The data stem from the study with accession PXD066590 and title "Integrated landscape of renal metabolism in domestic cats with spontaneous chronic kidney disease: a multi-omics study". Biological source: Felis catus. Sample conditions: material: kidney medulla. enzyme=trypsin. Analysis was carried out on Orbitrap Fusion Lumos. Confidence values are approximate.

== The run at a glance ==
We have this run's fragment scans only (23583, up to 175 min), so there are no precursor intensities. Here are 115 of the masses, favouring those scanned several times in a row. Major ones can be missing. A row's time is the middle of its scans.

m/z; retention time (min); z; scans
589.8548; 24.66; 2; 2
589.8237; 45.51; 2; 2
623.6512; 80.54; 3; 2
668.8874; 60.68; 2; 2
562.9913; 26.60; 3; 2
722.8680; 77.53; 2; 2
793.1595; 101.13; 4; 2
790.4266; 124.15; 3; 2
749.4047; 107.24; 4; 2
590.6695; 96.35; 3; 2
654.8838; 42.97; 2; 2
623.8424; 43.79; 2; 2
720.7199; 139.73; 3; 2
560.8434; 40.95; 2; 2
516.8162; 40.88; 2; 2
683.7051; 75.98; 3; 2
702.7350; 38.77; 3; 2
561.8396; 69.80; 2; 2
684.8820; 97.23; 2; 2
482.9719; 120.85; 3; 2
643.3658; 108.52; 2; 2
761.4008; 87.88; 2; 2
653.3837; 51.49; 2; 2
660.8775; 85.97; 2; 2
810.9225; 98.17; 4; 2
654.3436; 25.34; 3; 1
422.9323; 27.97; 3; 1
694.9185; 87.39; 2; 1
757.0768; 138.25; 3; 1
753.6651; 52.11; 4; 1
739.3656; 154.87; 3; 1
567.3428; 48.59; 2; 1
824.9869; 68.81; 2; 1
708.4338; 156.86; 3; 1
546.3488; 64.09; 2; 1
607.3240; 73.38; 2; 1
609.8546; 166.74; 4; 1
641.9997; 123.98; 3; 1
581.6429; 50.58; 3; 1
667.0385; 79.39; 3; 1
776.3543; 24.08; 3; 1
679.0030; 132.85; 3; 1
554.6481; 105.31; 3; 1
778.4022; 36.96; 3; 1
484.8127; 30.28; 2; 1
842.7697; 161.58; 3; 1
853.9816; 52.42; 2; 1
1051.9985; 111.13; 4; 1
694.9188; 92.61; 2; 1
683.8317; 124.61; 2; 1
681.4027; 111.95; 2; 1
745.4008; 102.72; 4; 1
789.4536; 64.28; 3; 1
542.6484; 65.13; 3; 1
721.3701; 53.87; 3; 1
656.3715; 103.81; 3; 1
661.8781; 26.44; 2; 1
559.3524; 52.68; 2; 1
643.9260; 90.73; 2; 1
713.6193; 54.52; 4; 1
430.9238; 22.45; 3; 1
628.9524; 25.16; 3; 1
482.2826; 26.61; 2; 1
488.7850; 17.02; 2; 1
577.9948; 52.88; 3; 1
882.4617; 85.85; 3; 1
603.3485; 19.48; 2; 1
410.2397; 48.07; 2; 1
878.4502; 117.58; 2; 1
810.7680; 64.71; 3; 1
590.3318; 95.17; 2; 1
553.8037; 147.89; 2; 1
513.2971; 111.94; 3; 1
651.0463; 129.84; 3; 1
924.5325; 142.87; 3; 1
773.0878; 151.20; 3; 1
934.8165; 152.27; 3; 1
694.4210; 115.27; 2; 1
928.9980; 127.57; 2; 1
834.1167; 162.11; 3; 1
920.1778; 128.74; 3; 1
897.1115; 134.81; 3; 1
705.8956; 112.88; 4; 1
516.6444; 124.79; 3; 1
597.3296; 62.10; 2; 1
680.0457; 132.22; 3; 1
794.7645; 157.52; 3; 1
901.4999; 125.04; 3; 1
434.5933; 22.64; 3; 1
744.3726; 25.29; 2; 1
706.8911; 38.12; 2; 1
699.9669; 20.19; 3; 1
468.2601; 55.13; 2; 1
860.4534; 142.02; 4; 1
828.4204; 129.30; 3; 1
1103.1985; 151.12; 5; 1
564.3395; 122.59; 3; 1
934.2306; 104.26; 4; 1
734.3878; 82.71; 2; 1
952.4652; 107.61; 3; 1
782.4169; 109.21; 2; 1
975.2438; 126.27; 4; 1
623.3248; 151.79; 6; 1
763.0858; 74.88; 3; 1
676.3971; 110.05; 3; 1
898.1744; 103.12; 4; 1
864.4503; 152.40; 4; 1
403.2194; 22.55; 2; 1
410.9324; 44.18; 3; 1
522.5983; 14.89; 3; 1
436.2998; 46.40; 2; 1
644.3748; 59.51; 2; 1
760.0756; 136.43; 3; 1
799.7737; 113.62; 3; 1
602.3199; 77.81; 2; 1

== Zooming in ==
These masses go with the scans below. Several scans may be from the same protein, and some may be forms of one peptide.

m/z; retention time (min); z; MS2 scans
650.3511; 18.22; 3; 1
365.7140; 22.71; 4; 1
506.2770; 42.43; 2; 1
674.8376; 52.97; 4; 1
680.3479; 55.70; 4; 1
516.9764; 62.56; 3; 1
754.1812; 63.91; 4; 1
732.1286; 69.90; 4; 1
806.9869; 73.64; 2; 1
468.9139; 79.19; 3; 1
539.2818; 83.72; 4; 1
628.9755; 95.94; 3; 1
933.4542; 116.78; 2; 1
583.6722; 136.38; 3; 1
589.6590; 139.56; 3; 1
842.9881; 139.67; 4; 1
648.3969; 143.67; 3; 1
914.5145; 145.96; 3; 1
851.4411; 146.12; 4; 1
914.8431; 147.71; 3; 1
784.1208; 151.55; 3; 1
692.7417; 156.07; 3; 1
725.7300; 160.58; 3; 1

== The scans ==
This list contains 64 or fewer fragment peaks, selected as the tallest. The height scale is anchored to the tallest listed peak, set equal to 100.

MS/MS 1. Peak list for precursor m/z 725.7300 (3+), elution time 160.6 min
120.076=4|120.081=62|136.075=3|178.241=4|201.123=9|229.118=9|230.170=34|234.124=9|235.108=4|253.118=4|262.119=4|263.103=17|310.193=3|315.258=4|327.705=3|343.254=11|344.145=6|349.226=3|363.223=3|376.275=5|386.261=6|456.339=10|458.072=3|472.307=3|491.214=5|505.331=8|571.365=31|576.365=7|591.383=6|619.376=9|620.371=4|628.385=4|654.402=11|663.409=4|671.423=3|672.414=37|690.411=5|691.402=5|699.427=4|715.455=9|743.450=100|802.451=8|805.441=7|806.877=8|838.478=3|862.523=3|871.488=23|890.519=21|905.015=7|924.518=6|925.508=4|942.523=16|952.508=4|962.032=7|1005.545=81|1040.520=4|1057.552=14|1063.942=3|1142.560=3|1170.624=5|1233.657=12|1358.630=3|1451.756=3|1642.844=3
First choice: [+229.1629]-LLDTAFDLDAFK[+229.1629]NFS 0.99
From: 2-oxoglutarate dehydrogenase complex component E1 (OGDH, A0ABI7XT75)
Peaks accounted for:
- b5+, 743.450
- b7+, 1005.545
- Imm-F, 120.081
- b4+, 672.414
- whole tag, 230.170
- b3+, 571.365
- y5+, 871.488
- b6+, 890.519
- int. FD, 263.103
- y6+, 942.523
- y7+, 1057.552
- b9+, 1233.657
- b1+, 343.254
- b4-H2O+, 654.402
- b2+, 456.339
- int. NF-CO, 234.124
- int. LD-CO, 201.123
- a5+, 715.455
- int. FK[+229.1629]N, 619.376
- int. LD, 229.118
- int. FK[+229.1629], 505.331
- b12++, 905.015
- b13++, 962.032
- y6-H2O+, 924.518
- int. DLD, 344.145
- int. AFK[+229.1629]N, 690.411
- int. DAFK[+229.1629], 691.402
- int. FDLD, 491.214
- int. NF, 262.119
- y2-H2O+, 235.108
- a1+, 315.258
- y7-NH3+, 1040.520
- y2+, 253.118
- a6+, 862.523
- b11+, 1451.756
- int. K[+229.1629]N, 472.307

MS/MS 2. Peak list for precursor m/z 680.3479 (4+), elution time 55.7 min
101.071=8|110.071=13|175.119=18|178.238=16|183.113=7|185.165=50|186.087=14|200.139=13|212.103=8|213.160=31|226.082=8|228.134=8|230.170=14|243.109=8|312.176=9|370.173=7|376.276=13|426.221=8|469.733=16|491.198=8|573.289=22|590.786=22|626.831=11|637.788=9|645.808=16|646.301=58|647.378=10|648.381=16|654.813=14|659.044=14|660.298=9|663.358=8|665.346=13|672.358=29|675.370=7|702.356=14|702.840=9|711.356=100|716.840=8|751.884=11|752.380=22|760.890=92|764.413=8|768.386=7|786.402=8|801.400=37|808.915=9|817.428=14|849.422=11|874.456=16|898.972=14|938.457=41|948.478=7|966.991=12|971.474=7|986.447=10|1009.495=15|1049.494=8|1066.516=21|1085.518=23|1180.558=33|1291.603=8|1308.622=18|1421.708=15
First choice: VLGTAGTGEGQNIVLQNGAHEVFNHR 0.99
From: Enoyl reductase (ER) domain-containing protein (CRYZ, A0ABI7XTE9)
Peaks accounted for:
- y12++, 711.356
- y13++, 760.890
- y11-NH3++, 646.301
- a2+, 185.165
- y7+, 938.457
- y6+, 801.400
- y10+, 1180.558
- b2+, 213.160
- y5+, 672.358
- b12+, 1085.518
- y13-NH3++, 752.380
- y4+, 573.289
- y10++, 590.786
- y9+, 1066.516
- y1+, 175.119
- y11+, 1308.622
- y15++, 874.456
- y11-H2O++, 645.808
- y7++, 469.733
- y8+, 1009.495
- y12+, 1421.708
- y11++, 654.813
- y12-H2O++, 702.356
- int. GQ, 186.087
- y14++, 817.428
- int. NI-CO, 200.139
- Imm-H, 110.071
- y17++, 966.991
- y13-H2O++, 751.884
- y2+, 312.176
- y14-NH3++, 808.915
- y12-NH3++, 702.840
- y11-NH3+, 1291.603
- Imm-Q, 101.071
- int. QN, 243.109
- int. NI, 228.134
- b9+, 786.402
- y3+, 426.221
- y9-NH3+, 1049.494
- b11+, 971.474
- b9-H2O+, 768.386

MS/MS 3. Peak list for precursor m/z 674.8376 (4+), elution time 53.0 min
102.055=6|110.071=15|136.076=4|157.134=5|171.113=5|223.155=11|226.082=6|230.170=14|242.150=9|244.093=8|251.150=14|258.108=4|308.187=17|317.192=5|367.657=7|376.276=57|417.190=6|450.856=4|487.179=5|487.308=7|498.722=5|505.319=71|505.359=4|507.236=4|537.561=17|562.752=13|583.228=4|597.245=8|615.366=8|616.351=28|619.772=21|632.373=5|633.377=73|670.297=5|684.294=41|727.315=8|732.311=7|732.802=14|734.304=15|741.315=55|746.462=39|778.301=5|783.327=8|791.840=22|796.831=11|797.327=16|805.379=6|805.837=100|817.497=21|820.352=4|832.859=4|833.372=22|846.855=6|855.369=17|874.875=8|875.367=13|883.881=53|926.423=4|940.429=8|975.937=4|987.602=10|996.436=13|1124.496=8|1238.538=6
First choice: HIDC[+57.0215]AHVYQNENEVGLAIQEK[+229.1629] 0.99
From: NADP-dependent oxidoreductase domain-containing protein (AKR1B1, A0ABI7WVV4)
Peaks accounted for:
- b13++, 805.837
- y3+, 633.377
- y2+, 505.319
- y1+, 376.276
- b12++, 741.315
- b15++, 883.881
- b11++, 684.294
- y4+, 746.462
- y3-NH3+, 616.351
- b7+, 833.372
- b10++, 619.772
- y5+, 817.497
- b13+++, 537.561
- y3-H2O++, 308.187
- b14++, 855.369
- b13-NH3++, 797.327
- b6+, 734.304
- Imm-H, 110.071
- b12-NH3++, 732.802
- whole tag, 230.170
- b2+, 251.150
- b15-NH3++, 875.367
- b8+, 996.436
- b9++, 562.752
- a2+, 223.155
- b13-H2O++, 796.831
- y7+, 987.602
- int. IQ, 242.150
- y3-H2O+, 615.366
- b9+, 1124.496
- b15-H2O++, 874.875
- int. NE, 244.093
- b5+, 597.245
- b16++, 940.429
- b12-H2O++, 732.311
- b6++, 367.657
- y2-H2O+, 487.308
- b14-NH3++, 846.855
- b7++, 417.190
- a7+, 805.379
- Imm-E, 102.055
- int. NE-H2O, 226.082
- b10+, 1238.538
- y3++, 317.192
- int. NENE, 487.179
- b8++, 498.722
- int. GL, 171.113
- int. QE, 258.108
- b17++, 975.937
- Imm-Y, 136.076

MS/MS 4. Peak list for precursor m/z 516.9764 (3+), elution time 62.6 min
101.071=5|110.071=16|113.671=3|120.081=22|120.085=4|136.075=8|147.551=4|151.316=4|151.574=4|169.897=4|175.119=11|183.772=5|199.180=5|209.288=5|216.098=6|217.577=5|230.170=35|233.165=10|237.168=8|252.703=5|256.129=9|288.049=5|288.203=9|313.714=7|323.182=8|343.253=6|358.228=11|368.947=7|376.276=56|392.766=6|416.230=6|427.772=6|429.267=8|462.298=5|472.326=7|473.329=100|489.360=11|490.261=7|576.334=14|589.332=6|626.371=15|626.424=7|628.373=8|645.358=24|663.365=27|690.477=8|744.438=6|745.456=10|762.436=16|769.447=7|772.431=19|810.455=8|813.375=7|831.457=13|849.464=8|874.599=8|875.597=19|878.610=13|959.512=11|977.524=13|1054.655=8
First choice: [+229.1629]-QAFSVSQVPK[+229.1629] 0.99
From: All-trans-retinol 13,14-reductase (RETSAT, A0ABI7W0M5)
Peaks accounted for:
- y2+, 473.329
- y1+, 376.276
- whole tag, 230.170
- b4+, 663.365
- b4-H2O+, 645.358
- Imm-F, 120.081
- b5+, 762.436
- b3+, 576.334
- b6-H2O+, 831.457
- b7+, 977.524
- b7-H2O+, 959.512
- b1+, 358.228
- b2+, 429.267
- y2++, 237.168
- b6+, 849.464
- int. SQ, 216.098
- Imm-Q, 101.071

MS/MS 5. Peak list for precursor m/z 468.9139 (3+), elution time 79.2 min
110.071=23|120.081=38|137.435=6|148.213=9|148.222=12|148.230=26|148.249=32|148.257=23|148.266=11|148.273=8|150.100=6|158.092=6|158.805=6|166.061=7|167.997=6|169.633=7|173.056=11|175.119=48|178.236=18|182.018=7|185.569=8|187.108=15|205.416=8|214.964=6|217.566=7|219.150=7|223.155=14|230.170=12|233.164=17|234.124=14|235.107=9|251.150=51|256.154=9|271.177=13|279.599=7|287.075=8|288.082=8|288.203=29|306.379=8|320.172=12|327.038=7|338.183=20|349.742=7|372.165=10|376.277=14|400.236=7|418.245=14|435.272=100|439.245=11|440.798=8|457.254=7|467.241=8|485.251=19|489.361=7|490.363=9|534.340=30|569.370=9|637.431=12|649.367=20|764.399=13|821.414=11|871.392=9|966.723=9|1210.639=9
First choice: LHSFVGDDVFLR 0.99
From: Alpha-1,4 glucan phosphorylase (PYGL, A0ABI7WQR6)
Peaks accounted for:
- y3+, 435.272
- b2+, 251.150
- y1+, 175.119
- Imm-F, 120.081
- y4+, 534.340
- y2+, 288.203
- Imm-H, 110.071
- y5+, 649.367
- b3+, 338.183
- b4+, 485.251
- a2+, 223.155
- b4-H2O++, 234.124
- y3-NH3+, 418.245
- y2-NH3+, 271.177
- y6+, 764.399
- b3-H2O+, 320.172
- int. GD, 173.056
- y7+, 821.414
- int. HSF, 372.165
- b8+, 871.392
- int. SF, 235.107
- int. GDD, 288.082
- b4-H2O+, 467.241
- a4+, 457.254
- y1-NH3+, 158.092

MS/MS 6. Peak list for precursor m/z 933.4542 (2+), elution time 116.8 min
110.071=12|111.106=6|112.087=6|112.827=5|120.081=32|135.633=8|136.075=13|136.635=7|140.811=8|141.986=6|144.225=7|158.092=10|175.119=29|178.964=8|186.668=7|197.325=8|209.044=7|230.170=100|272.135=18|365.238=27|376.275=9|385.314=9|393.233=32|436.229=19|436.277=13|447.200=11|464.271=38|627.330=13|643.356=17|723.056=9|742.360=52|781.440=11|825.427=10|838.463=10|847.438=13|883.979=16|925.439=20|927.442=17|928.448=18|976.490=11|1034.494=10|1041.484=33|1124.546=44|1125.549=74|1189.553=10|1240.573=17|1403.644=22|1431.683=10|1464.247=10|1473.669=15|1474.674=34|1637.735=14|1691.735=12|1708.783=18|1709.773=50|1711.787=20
First choice: [+229.1629]-YAYDGQNFIEFNR 0.99
From: Ig-like domain-containing protein (AZGP1, A0ABI7WDX1)
Peaks accounted for:
- whole tag, 230.170
- b4+, 742.360
- y9+, 1124.546
- b2+, 464.271
- b7+, 1041.484
- b1+, 393.233
- Imm-F, 120.081
- y1+, 175.119
- a1+, 365.238
- y3+, 436.229
- y2-NH3+, 272.135
- b6+ M+1, 928.448
- b6+, 927.442
- y12+, 1473.669
- a2+, 436.277
- b3+, 627.330
- Imm-Y, 136.075
- int. GQNF, 447.200
- y6+, 825.427
- y1-NH3+, 158.092
- Imm-R-NH3, 112.087

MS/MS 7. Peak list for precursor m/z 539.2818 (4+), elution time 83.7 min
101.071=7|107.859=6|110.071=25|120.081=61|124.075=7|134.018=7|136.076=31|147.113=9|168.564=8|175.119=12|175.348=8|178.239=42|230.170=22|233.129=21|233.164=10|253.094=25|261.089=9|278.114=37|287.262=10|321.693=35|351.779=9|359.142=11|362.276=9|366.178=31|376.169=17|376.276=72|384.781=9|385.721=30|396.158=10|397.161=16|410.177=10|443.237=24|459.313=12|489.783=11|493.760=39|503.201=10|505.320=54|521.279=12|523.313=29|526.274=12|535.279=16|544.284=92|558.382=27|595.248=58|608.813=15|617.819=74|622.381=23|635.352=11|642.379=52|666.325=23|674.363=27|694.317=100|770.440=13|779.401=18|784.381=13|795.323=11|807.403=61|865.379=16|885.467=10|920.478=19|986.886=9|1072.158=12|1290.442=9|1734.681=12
First choice: DHLGGDVLLFTTDGAHEK[+229.1629] 0.99
From: Beta-galactosidase (GLB1, O19015)
Peaks accounted for:
- b7+, 694.317
- y8++, 544.284
- y9++, 617.819
- y1+, 376.276
- Imm-F, 120.081
- b8+, 807.403
- b6+, 595.248
- y2+, 505.320
- y3+, 642.379
- y7++, 493.760
- y3++, 321.693
- b3+, 366.178
- y5++, 385.721
- y10++, 674.363
- Imm-H, 110.071
- b2+, 253.094
- y6++, 443.237
- a7+, 666.325
- whole tag, 230.170
- b9+, 920.478
- a8+, 779.401
- y8-H2O++, 535.279
- y9-H2O++, 608.813
- y5+, 770.440
- y6+, 885.467

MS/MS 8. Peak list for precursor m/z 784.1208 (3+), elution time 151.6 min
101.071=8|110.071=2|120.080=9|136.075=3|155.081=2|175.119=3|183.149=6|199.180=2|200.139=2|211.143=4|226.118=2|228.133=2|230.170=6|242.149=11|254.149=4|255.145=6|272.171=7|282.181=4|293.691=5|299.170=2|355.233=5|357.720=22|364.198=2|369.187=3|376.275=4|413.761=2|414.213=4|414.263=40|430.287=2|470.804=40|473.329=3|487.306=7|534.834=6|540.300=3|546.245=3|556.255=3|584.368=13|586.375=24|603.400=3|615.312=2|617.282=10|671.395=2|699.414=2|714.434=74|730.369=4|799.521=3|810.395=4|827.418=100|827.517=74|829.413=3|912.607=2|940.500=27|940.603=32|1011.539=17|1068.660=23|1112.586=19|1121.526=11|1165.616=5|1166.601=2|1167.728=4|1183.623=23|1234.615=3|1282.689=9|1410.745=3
First choice: [+229.1629]-VTGVQLLQVATALPIAC[+57.0215]NPR 0.99
From: AB hydrolase-1 domain-containing protein (EPHX2, A0ABI7ZL20)
Peaks accounted for:
- y7+, 827.418
- b5+, 714.434
- b6+, 827.517
- b7+, 940.603
- y8+, 940.500
- b4+, 586.375
- y11+, 1183.623
- b8+, 1068.660
- y10+, 1112.586
- y9+, 1011.539
- int. QL, 242.149
- y5+, 617.282
- y12+, 1282.689
- Imm-Q, 101.071
- b3+, 487.306
- y2+, 272.171
- int. LP-CO, 183.149
- whole tag, 230.170
- y2-NH3+, 255.145
- y11-H2O+, 1165.616
- int. QLL, 355.233
- y7++, 414.213
- int. ALP, 282.181
- y6+, 730.369
- y7-NH3+, 810.395
- int. LP, 211.143
- b9+, 1167.728
- y13+, 1410.745
- y4+, 546.245
- a6+, 799.521
- y3-NH3+, 369.187
- int. PIAC[+57.0215]N, 556.255
- y1+, 175.119
- a7+, 912.607
- int. VQ-CO, 200.139
- b2+, 430.287
- y11-NH3+, 1166.601
- int. VQ, 228.133
- int. QVA, 299.170

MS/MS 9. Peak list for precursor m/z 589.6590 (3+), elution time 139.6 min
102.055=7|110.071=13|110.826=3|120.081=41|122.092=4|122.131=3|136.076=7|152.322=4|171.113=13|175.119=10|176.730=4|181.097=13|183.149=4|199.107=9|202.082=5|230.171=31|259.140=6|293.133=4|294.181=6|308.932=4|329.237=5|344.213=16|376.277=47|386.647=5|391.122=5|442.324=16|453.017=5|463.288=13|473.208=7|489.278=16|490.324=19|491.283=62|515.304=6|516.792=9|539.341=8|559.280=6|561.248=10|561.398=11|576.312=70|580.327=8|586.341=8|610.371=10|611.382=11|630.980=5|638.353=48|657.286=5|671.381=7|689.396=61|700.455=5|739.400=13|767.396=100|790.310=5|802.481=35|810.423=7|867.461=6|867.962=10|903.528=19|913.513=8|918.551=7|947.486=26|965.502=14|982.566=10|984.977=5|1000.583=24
First choice: [+229.1629]-NFFEPTLLSNVTR 0.99
From: Succinate-semialdehyde dehydrogenase (ALDH5A1, A0ABI7ZDB1)
Peaks accounted for:
- b4+, 767.396
- y5+, 576.312
- b2+, 491.283
- y6+, 689.396
- b3+, 638.353
- Imm-F, 120.081
- y7+, 802.481
- whole tag, 230.171
- b6-H2O+, 947.486
- y9+, 1000.583
- y8+, 903.528
- b1+, 344.213
- y4+, 489.278
- b6+, 965.502
- a2+, 463.288
- int. PT-H2O, 181.097
- a4+, 739.400
- int. PT-CO, 171.113
- y1+, 175.119
- y9-H2O+, 982.566
- int. PT, 199.107
- y6-H2O+, 671.381
- Imm-E, 102.055
- y2-NH3+, 259.140
- y5-NH3+, 559.280
- int. SN, 202.082

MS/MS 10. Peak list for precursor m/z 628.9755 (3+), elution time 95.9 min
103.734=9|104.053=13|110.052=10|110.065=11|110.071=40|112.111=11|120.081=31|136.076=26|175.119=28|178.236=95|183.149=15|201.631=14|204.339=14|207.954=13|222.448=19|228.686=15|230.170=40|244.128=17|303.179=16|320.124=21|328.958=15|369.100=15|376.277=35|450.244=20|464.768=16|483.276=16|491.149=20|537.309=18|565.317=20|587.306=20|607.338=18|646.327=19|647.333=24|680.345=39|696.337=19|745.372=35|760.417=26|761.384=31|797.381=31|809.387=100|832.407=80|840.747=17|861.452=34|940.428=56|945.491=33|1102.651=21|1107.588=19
First choice: [+229.1629]-TSFDEMLSGTHFQR 0.99
From: 2-oxoglutarate dehydrogenase complex component E1 (OGDH, A0ABI7XT75)
Peaks accounted for:
- b5+, 809.387
- y7+, 832.407
- b6+, 940.428
- Imm-H, 110.071
- whole tag, 230.170
- b4+, 680.345
- y6+, 745.372
- y8+, 945.491
- Imm-F, 120.081
- y1+, 175.119
- y4+, 587.306
- b3+, 565.317
- y3+, 450.244
- y2+, 303.179
- Imm-M, 104.053

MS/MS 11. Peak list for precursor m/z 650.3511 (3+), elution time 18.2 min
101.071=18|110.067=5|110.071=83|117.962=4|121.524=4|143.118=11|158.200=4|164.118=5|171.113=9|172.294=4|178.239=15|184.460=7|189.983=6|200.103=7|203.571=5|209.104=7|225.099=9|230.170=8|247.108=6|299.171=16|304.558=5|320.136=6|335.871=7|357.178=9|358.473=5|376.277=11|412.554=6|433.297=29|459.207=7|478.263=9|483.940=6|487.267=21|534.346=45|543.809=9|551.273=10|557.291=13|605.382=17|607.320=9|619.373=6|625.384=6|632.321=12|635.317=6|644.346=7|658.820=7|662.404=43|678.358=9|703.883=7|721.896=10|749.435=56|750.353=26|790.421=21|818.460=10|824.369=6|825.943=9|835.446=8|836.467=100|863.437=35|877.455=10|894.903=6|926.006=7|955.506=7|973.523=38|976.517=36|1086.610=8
First choice: VAQAHENIIHSSGATGK[+229.1629] 0.99
From: Enoyl reductase (ER) domain-containing protein (CRYZ, A0ABI7XTE9)
Peaks accounted for:
- y7+, 836.467
- Imm-H, 110.071
- y6+, 749.435
- y3+, 534.346
- y5+, 662.404
- y8+, 973.523
- b9+, 976.517
- b8+, 863.437
- y2+, 433.297
- b7+, 750.353
- y8++, 487.267
- y13++, 790.421
- Imm-Q, 101.071
- y4+, 605.382
- b3+, 299.171
- b10++, 557.291
- a2+, 143.118
- y1+, 376.277
- y7-H2O+, 818.460
- y12++, 721.896
- b2+, 171.113
- y14++, 825.943
- y8-H2O++, 478.263
- int. ENI, 357.178
- y9++, 543.809
- int. HS, 225.099
- a8+, 835.446
- whole tag, 230.170
- y9+, 1086.610
- int. AQ, 200.103
- precursor-H2O+++, 644.346
- int. AH, 209.104
- b12-H2O++, 635.317

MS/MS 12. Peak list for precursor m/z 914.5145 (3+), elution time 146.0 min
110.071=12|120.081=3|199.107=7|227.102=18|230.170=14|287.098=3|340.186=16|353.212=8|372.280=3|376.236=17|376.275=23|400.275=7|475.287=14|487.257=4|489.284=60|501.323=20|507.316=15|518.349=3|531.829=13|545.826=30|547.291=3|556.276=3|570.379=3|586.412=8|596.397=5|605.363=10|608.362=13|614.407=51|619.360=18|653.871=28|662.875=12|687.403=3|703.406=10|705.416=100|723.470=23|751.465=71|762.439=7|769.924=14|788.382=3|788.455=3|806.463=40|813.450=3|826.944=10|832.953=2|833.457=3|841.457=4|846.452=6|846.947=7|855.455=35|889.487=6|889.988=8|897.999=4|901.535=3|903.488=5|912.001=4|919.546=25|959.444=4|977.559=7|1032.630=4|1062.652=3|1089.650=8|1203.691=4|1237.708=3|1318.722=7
First choice: [+229.1629]-GITLHPELFSVDNGLLTPTMK[+229.1629] 0.99
From: Long-chain-fatty-acid--CoA ligase (ACSL1, A0ABI7X0R7)
Peaks accounted for:
- y4+, 705.416
- b5+, 751.465
- b7++, 489.284
- b4+, 614.407
- y5+, 806.463
- b14++, 855.455
- b8++, 545.826
- b10-H2O++, 653.871
- y6+, 919.546
- y1+, 376.275
- a5+, 723.470
- b3+, 501.323
- b9++, 619.360
- int. PE, 227.102
- b5++, 376.236
- int. PEL, 340.186
- y2+, 507.316
- b12++, 769.924
- whole tag, 230.170
- y3+, 608.362
- b10++, 662.875
- Imm-H, 110.071
- b11-H2O++, 703.406
- b13++, 826.944
- a4+, 586.412
- y4++, 353.212
- y8+, 1089.650
- b14-NH3++, 846.947
- int. TP, 199.107
- b7+, 977.559
- b2+, 400.275
- y10+, 1318.722
- b14-H2O++, 846.452
- b15-NH3++, 903.488
- b4-H2O+, 596.397
- b15++, 912.001
- y7+, 1032.630
- y9+, 1203.691
- int. PELF, 487.257
- y4-H2O+, 687.403
- b9+, 1237.708
- y6-H2O+, 901.535
- y5-H2O+, 788.455
- a2+, 372.280
- Imm-F, 120.081
- int. DNG, 287.098

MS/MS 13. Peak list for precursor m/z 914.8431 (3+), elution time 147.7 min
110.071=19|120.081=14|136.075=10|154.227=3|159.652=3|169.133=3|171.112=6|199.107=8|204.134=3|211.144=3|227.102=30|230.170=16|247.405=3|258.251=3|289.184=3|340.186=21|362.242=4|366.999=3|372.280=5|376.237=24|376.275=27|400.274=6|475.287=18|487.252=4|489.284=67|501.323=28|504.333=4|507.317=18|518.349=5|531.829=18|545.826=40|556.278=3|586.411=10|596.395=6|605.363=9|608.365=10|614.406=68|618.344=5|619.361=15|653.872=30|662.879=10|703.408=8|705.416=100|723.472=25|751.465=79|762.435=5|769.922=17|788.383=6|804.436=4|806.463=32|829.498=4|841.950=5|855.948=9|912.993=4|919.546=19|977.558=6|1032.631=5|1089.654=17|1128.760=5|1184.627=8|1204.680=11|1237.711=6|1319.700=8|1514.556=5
Compared with scan 12, this peptide measures about 0.99 Da heavier. Shared peaks include that scan's y1+, y2+, y3+, y4+, y5+, y6+, y7+ and y8+. Shifted by that mass, divided by the ion's charge: that scan's b14++ to 855.948, y9+ to 1204.680, y10+ to 1319.700.
First choice: [+229.1629]-GITLHPELFSVDN[+0.9840]GLLTPTMK[+229.1629] 0.99
From: Long-chain-fatty-acid--CoA ligase (ACSL1, A0ABI7X0R7)
Peaks accounted for:
- y4+, 705.416
- b5+, 751.465
- b4+, 614.406
- b7++, 489.284
- b8++, 545.826
- y5+, 806.463
- b10-H2O++, 653.872
- int. PE, 227.102
- b3+, 501.323
- y1+, 376.275
- a5+, 723.472
- b5++, 376.237
- int. PEL, 340.186
- Imm-H, 110.071
- y6+, 919.546
- y2+, 507.317
- b12++, 769.922
- y8+, 1089.654
- whole tag, 230.170
- b9++, 619.361
- Imm-F, 120.081
- y9+, 1204.680
- y3+, 608.365
- a4+, 586.411
- b10++, 662.879
- b14++, 855.948
- y10+, 1319.700
- b11-H2O++, 703.408
- int. TP, 199.107
- b4-H2O+, 596.395
- b2+, 400.274
- int. GL, 171.112
- b7+, 977.558
- b9+, 1237.711
- a2+, 372.280
- y7+, 1032.631
- int. PELF, 487.252

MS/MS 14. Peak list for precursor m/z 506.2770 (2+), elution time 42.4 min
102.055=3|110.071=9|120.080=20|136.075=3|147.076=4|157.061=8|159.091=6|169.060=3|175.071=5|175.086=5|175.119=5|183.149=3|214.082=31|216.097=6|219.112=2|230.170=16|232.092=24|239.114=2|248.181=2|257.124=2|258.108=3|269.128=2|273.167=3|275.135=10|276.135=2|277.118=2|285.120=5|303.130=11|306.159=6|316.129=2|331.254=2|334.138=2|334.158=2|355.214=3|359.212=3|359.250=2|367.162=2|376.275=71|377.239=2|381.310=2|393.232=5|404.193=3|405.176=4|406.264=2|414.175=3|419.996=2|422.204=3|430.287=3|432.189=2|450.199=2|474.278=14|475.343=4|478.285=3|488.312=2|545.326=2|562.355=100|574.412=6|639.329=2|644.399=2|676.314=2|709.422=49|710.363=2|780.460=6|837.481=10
First choice: SSGAFWK[+229.1629] 0.98
From: Ig-like domain-containing protein (AZGP1, A0ABI7WDX1)
Peaks accounted for:
- y2+, 562.355
- y1+, 376.275
- y3+, 709.422
- b3-H2O+, 214.082
- b3+, 232.092
- Imm-F, 120.080
- whole tag, 230.170
- b4+, 303.130
- a4+, 275.135
- y5+, 837.481
- b2-H2O+, 157.061
- Imm-W, 159.091
- y4+, 780.460
- int. SGA, 216.097
- int. FW-CO, 306.159
- b4-H2O+, 285.120
- b2+, 175.071
- a2+, 147.076
- a5+, 422.204
- b5-H2O+, 432.189
- int. AF, 219.112
- y2-NH3+, 545.326
- int. FW, 334.158
- y1-NH3+, 359.250
- b5+, 450.199
- int. GAF, 276.135

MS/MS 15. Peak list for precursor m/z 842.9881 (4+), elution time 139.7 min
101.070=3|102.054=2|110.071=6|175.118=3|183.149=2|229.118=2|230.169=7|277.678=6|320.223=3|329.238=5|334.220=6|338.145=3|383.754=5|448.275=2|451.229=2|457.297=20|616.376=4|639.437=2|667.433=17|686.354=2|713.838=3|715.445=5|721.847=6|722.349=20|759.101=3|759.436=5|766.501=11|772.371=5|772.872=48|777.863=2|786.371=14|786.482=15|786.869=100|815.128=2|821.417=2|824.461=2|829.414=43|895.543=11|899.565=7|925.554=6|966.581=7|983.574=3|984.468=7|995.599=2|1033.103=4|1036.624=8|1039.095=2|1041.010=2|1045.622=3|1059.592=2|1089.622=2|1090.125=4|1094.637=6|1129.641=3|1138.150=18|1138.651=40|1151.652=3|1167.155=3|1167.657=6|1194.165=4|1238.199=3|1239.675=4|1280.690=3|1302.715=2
First choice: [+229.1629]-VQPLVEAQPNVDK[+229.1629]LVEDHLAVQSLIR 0.99
From: 2-oxoglutarate dehydrogenase complex component E1 (OGDH, A0ABI7XT75)
Peaks accounted for:
- y18++ M+1, 1138.651
- b2+, 457.297
- y18++, 1138.150
- b4+, 667.433
- y7+, 786.482
- b5+, 766.501
- b6+, 895.543
- y9+, 1036.624
- y8+, 899.565
- b7+, 966.581
- whole tag, 230.169
- b8+, 1094.637
- Imm-H, 110.071
- b17++ M+1, 1167.657
- y14++, 925.554
- y6+, 715.445
- y18+++ M+1, 759.436
- b1+, 329.238
- y17++ M+1, 1090.125
- y5+, 616.376
- y18-NH3++, 1129.641
- y10+, 1151.652
- y18+++, 759.101
- b17++, 1167.155
- y1+, 175.118
- Imm-Q, 101.070
- y11+, 1280.690
- a4+, 639.437
- Imm-E, 102.054
- y17++, 1089.622

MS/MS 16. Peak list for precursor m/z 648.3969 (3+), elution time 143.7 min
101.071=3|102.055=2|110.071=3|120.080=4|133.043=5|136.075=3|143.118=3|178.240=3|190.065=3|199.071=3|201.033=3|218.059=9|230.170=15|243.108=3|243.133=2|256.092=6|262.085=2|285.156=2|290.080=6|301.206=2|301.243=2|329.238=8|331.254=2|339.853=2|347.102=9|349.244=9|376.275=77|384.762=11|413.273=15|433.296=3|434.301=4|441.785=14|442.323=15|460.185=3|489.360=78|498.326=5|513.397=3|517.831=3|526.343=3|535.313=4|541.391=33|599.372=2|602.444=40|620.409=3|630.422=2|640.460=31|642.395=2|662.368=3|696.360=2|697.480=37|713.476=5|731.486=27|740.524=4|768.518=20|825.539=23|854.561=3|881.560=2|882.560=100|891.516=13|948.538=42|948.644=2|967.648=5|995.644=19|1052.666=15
First choice: [+229.1629]-VLVVGAGGIGC[+57.0215]ELLK[+229.1629] 0.99
From: SUMO-activating enzyme subunit 2 (UBA2, A0ABI7XL37)
Peaks accounted for:
- b8+, 882.560
- y2+, 489.360
- y1+, 376.275
- y6+, 948.538
- y3+, 602.444
- b5+, 697.480
- b3+, 541.391
- b4+, 640.460
- y4+, 731.486
- b7+, 825.539
- b6+, 768.518
- b9+, 995.644
- b10+, 1052.666
- b2+, 442.323
- whole tag, 230.170
- y5+, 891.516
- int. GC[+57.0215], 218.059
- int. GC[+57.0215]E, 347.102
- b1+, 329.238
- int. C[+57.0215]E, 290.080
- Imm-C(cam), 133.043
- a9+, 967.648
- y4-H2O+, 713.476
- a6+, 740.524
- int. IGC[+57.0215]E, 460.185
- int. GAGG, 243.108
- a8+, 854.561
- int. GC[+57.0215]-CO, 190.065
- a3+, 513.397
- Imm-E, 102.055
- precursor-H2O+++, 642.395
- int. VGAG, 285.156
- int. C[+57.0215]E-CO, 262.085
- a1+, 301.243
- int. EL, 243.133

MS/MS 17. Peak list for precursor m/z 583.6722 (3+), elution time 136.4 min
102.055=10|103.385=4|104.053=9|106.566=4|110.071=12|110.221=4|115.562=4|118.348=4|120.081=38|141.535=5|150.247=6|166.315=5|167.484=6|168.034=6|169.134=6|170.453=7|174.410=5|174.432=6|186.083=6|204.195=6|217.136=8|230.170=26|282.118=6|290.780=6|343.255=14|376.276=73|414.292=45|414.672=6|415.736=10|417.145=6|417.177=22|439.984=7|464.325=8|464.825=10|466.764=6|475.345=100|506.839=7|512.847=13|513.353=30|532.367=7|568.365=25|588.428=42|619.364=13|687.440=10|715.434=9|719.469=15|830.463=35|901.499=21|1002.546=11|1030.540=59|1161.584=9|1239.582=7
First choice: [+229.1629]-LAPGFDAEMIVK[+229.1629] 0.99
From: peptidylprolyl isomerase (FKBP9, A0ABI7WEB9)
Peaks accounted for:
- y2+, 475.345
- y1+, 376.276
- b8+, 1030.540
- b2+, 414.292
- y3+, 588.428
- Imm-F, 120.081
- b6+, 830.463
- whole tag, 230.170
- b4+, 568.365
- int. PGFD, 417.177
- b7+, 901.499
- y4+, 719.469
- b1+, 343.255
- a8+, 1002.546
- Imm-E, 102.055
- a5+, 687.440
- b5+, 715.434
- b9+, 1161.584
- Imm-M, 104.053

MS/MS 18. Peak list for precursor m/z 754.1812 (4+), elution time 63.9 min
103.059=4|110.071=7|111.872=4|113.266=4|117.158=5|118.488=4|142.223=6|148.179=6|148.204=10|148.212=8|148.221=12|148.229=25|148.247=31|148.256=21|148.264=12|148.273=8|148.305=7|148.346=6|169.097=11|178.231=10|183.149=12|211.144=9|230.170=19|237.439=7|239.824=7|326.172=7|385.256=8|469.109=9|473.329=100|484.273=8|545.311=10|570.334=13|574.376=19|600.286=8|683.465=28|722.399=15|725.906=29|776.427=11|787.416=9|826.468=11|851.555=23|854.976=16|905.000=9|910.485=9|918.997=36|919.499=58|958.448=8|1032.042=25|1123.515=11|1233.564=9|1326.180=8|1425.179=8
First choice: [+229.1629]-SHEAK[+229.1629]QPVDTVGEPEVPAPLPK[+229.1629] as its M+1 isotope 0.90
From: SH3 domain-containing protein (HCLS1, A0ABI7YSE6)
Peaks accounted for:
- y2+, 473.329
- b13++ M+1, 919.499
- b13++, 918.997
- b9++, 725.906
- y4+, 683.465
- b15++, 1032.042
- y6+, 851.555
- whole tag, 230.170
- b6++, 570.334
- b10++, 776.427
- b13-NH3++, 910.485
- b9+++, 484.273
- int. PEV, 326.172
- Imm-H, 110.071

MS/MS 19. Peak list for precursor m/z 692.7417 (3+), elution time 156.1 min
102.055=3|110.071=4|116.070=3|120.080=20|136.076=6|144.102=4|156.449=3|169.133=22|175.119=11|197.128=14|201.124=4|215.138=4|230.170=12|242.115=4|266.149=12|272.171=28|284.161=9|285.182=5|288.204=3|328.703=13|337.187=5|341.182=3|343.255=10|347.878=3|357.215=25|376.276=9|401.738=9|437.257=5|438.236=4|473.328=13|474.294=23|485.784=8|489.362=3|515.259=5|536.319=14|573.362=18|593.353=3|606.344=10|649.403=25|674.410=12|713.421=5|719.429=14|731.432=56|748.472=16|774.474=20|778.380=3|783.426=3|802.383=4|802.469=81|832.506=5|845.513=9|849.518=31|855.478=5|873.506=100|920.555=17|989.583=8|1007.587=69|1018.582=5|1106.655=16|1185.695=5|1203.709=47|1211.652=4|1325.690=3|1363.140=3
First choice: [+229.1629]-LMVTGAAPVSATVLTFLR 0.99
From: Long-chain-fatty-acid--CoA ligase (ACSL1, A0ABI7X0R7)
Peaks accounted for:
- b7+, 873.506
- b6+, 802.469
- y9+, 1007.587
- b5+, 731.432
- y11+, 1203.709
- y7+, 849.518
- y5+, 649.403
- b2+, 474.294
- int. PV-CO, 169.133
- a6+, 774.474
- Imm-F, 120.080
- b3+, 573.362
- y8+, 920.555
- y6+, 748.472
- y10+, 1106.655
- int. PV, 197.128
- y4+, 536.319
- b4+, 674.410
- int. PVS-H2O, 266.149
- whole tag, 230.170
- y1+, 175.119
- b1+, 343.255
- a7+, 845.513
- int. PVS, 284.161
- y9-H2O+, 989.583
- b5-H2O+, 713.421
- y11-H2O+, 1185.695
- int. VT, 201.124
- int. LT, 215.138
- y11-H2O++, 593.353
- y2+, 288.204

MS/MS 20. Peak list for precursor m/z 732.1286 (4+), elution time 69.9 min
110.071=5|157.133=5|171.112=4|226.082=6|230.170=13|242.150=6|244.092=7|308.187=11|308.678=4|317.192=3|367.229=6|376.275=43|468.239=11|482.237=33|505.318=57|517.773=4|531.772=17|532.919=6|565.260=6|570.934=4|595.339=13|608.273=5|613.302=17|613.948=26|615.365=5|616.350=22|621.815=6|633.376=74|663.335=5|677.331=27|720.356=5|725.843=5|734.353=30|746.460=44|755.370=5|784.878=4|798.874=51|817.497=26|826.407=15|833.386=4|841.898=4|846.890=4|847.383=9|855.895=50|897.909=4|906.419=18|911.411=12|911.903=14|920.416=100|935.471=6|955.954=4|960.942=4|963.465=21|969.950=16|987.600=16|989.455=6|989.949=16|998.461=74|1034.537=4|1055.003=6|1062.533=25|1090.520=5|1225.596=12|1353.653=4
Against scan 3, this peptide measures about 229.16 Da heavier. Shared peaks include scan 3's y1+, y2+, y3+, y3++, y4+, y5+ and y7+. Moved by the same mass, divided by the ion's charge: that scan's b5+ to 826.407, b6+ to 963.465, b6++ to 482.237, b7+ to 1062.533, b7++ to 531.772.
First choice: [+229.1629]-HIDC[+57.0215]AHVYQNENEVGLAIQEK[+229.1629] 0.99
From: NADP-dependent oxidoreductase domain-containing protein (AKR1B1, A0ABI7WVV4)
Peaks accounted for:
- b13++, 920.416
- b15++, 998.461
- y3+, 633.376
- y2+, 505.318
- b11++, 798.874
- b12++, 855.895
- y4+, 746.460
- y1+, 376.275
- b6++, 482.237
- b10++, 734.353
- b9++, 677.331
- b13+++, 613.948
- y5+, 817.497
- b7+, 1062.533
- y3-NH3+, 616.350
- b6+, 963.465
- b8++, 613.302
- b7++, 531.772
- b15-NH3++, 989.949
- b14++, 969.950
- y7+, 987.600
- b5+, 826.407
- b13-NH3++, 911.903
- b3+, 595.339
- whole tag, 230.170
- b13-H2O++, 911.411
- b8+, 1225.596
- y3-H2O++, 308.187
- b12-NH3++, 847.383
- int. NE, 244.092
- int. IQ, 242.150
- a6+, 935.471
- b16++, 1055.003
- b11+++, 532.919
- b15-H2O++, 989.455
- b1+, 367.229
- int. NE-H2O, 226.082
- y3-H2O+, 615.365
- b4+, 755.370
- Imm-H, 110.071
- b17++, 1090.520
- b10-NH3++, 725.843
- a7+, 1034.537
- b9+, 1353.653
- b12+++, 570.934
- int. GL, 171.112
- y3-NH3++, 308.678
- b14-H2O++, 960.942
- b12-H2O++, 846.890
- y3++, 317.192

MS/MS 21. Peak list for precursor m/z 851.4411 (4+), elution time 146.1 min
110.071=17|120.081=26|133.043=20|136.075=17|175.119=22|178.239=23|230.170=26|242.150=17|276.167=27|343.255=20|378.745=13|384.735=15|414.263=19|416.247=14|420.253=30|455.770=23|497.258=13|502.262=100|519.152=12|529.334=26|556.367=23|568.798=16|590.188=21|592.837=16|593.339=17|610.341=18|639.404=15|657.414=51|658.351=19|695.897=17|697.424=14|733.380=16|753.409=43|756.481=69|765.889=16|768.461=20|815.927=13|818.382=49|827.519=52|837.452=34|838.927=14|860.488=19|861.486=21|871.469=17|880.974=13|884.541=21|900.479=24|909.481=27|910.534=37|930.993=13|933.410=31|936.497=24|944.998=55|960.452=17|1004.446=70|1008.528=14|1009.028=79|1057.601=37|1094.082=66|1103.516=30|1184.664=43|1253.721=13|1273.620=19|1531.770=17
First choice: [+229.1629]-WLPAAAAFPVHDPASGAQLGLVADC[+57.0215]GVPETR 0.99
From: Succinate-semialdehyde dehydrogenase (ALDH5A1, A0ABI7ZDB1)
Peaks accounted for:
- y4+, 502.262
- b18++, 1009.028
- y9+, 1004.446
- b20++, 1094.082
- b17++, 944.998
- y7+, 818.382
- b12++, 753.409
- b8+, 1057.601
- b7+, 910.534
- b14++, 837.452
- y8+, 933.410
- y10+, 1103.516
- b16++, 909.481
- y2+, 276.167
- whole tag, 230.170
- b2+, 529.334
- Imm-F, 120.081
- b16-H2O++, 900.479
- y1+, 175.119
- Imm-C(cam), 133.043
- b5+, 768.461
- y6+, 658.351
- y12+, 1273.620
- b11++, 695.897
- int. QL, 242.150
- Imm-H, 110.071
- b1+, 416.247
- b4+, 697.424
- b10+, 1253.721
- b15++, 880.974

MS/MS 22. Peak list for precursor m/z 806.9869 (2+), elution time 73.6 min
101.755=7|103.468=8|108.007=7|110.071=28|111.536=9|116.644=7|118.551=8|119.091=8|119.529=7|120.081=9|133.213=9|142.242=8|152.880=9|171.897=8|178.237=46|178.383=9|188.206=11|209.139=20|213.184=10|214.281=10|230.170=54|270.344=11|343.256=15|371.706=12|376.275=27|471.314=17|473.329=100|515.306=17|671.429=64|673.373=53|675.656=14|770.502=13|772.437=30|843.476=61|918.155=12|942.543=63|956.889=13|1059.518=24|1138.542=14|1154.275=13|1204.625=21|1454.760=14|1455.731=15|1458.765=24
First choice: [+229.1629]-LQSDVAVPTPK[+229.1629] 0.99
From: Enoyl reductase (ER) domain-containing protein (CRYZ, A0ABI7XTE9)
Peaks accounted for:
- y2+, 473.329
- y4+, 671.429
- b7+, 942.543
- b6+, 843.476
- whole tag, 230.170
- b4+, 673.373
- b5+, 772.437
- y1+, 376.275
- b2+, 471.314
- b1+, 343.256
- y5+, 770.502

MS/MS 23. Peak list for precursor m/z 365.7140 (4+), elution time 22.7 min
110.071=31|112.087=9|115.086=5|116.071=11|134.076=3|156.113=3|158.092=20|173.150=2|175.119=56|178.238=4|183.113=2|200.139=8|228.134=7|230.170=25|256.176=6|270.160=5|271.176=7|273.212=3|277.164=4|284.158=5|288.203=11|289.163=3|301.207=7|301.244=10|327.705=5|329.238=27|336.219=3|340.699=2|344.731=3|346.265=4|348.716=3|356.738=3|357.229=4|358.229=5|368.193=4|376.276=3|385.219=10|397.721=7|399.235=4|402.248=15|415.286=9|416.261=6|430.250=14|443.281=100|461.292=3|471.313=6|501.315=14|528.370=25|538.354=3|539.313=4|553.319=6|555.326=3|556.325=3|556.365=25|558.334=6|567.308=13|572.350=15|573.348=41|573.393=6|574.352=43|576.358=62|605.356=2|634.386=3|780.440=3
First choice: [+229.1629]-AEHINIHQLR 0.99
From: SH3 domain-containing protein (HCLS1, A0ABI7YSE6)
Peaks accounted for:
- y1+, 175.119
- Imm-H, 110.071
- whole tag, 230.170
- y1-NH3+, 158.092
- b2+, 430.250
- b3+, 567.308
- y2+, 288.203
- Imm-R-NH3, 112.087
- b1+, 301.207
- y2-NH3+, 271.176
- b5++, 397.721
- y3+, 416.261
- y4+, 553.319
- b3++, 284.158
- y3-NH3+, 399.235
- y4++, 277.164
- a3+, 539.313
- a1+, 273.212
- y6+, 780.440
- b4++, 340.699

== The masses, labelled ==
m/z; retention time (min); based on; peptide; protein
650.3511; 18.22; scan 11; VAQAHENIIHSSGATGK[+229.1629]; CRYZ
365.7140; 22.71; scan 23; [+229.1629]-AEHINIHQLR; HCLS1
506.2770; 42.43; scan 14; SSGAFWK[+229.1629]; AZGP1
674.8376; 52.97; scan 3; HIDC[+57.0215]AHVYQNENEVGLAIQEK[+229.1629]; AKR1B1
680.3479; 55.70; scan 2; VLGTAGTGEGQNIVLQNGAHEVFNHR; CRYZ
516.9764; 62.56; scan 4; [+229.1629]-QAFSVSQVPK[+229.1629]; RETSAT
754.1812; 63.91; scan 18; [+229.1629]-SHEAK[+229.1629]QPVDTVGEPEVPAPLPK[+229.1629] as its M+1 isotope; HCLS1
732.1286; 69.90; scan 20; [+229.1629]-HIDC[+57.0215]AHVYQNENEVGLAIQEK[+229.1629]; AKR1B1
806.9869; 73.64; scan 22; [+229.1629]-LQSDVAVPTPK[+229.1629]; CRYZ
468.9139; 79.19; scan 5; LHSFVGDDVFLR; PYGL
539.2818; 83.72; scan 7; DHLGGDVLLFTTDGAHEK[+229.1629]; GLB1
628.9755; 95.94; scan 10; [+229.1629]-TSFDEMLSGTHFQR; OGDH
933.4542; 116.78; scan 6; [+229.1629]-YAYDGQNFIEFNR; AZGP1
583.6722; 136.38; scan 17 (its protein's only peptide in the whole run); [+229.1629]-LAPGFDAEMIVK[+229.1629]; FKBP9 (rests on one peptide)
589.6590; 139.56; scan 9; [+229.1629]-NFFEPTLLSNVTR; ALDH5A1
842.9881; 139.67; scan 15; [+229.1629]-VQPLVEAQPNVDK[+229.1629]LVEDHLAVQSLIR; OGDH
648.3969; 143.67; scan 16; [+229.1629]-VLVVGAGGIGC[+57.0215]ELLK[+229.1629]; UBA2
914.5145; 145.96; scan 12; [+229.1629]-GITLHPELFSVDNGLLTPTMK[+229.1629]; ACSL1
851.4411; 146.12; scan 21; [+229.1629]-WLPAAAAFPVHDPASGAQLGLVADC[+57.0215]GVPETR; ALDH5A1
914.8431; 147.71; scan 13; [+229.1629]-GITLHPELFSVDN[+0.9840]GLLTPTMK[+229.1629]; ACSL1
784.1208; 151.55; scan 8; [+229.1629]-VTGVQLLQVATALPIAC[+57.0215]NPR; EPHX2
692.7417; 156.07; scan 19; [+229.1629]-LMVTGAAPVSATVLTFLR; ACSL1
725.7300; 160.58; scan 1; [+229.1629]-LLDTAFDLDAFK[+229.1629]NFS; OGDH

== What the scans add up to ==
- Scans 1, 10 and 15: 3 peptides of 2-oxoglutarate dehydrogenase complex component E1 (OGDH, A0ABI7XT75). These scans cover residues 121-146, 881-894 and 1020-1034 of its 1034 residues.
- Scans 2, 11 and 22: 3 peptides of Enoyl reductase (ER) domain-containing protein (CRYZ, A0ABI7XTE9). These scans cover residues 45-55, 197-222 and 329-345 of its 351 residues.
- Scans 6 and 14: 2 peptides of Ig-like domain-containing protein (AZGP1, A0ABI7WDX1). These scans cover residues 130-149 of its 296 residues.
- Scans 9 and 21: 2 peptides of Succinate-semialdehyde dehydrogenase (ALDH5A1, A0ABI7ZDB1). These scans cover residues 57-87 and 406-418 of its 523 residues.
- Scans 12, 13 and 19: 2 peptides of Long-chain-fatty-acid--CoA ligase (ACSL1, A0ABI7X0R7). These scans cover residues 456-473 and 681-701 of its 724 residues.
- Scans 18 and 23: 2 peptides of SH3 domain-containing protein (HCLS1, A0ABI7YSE6). These scans cover residues 49-58 and 275-296 of its 494 residues.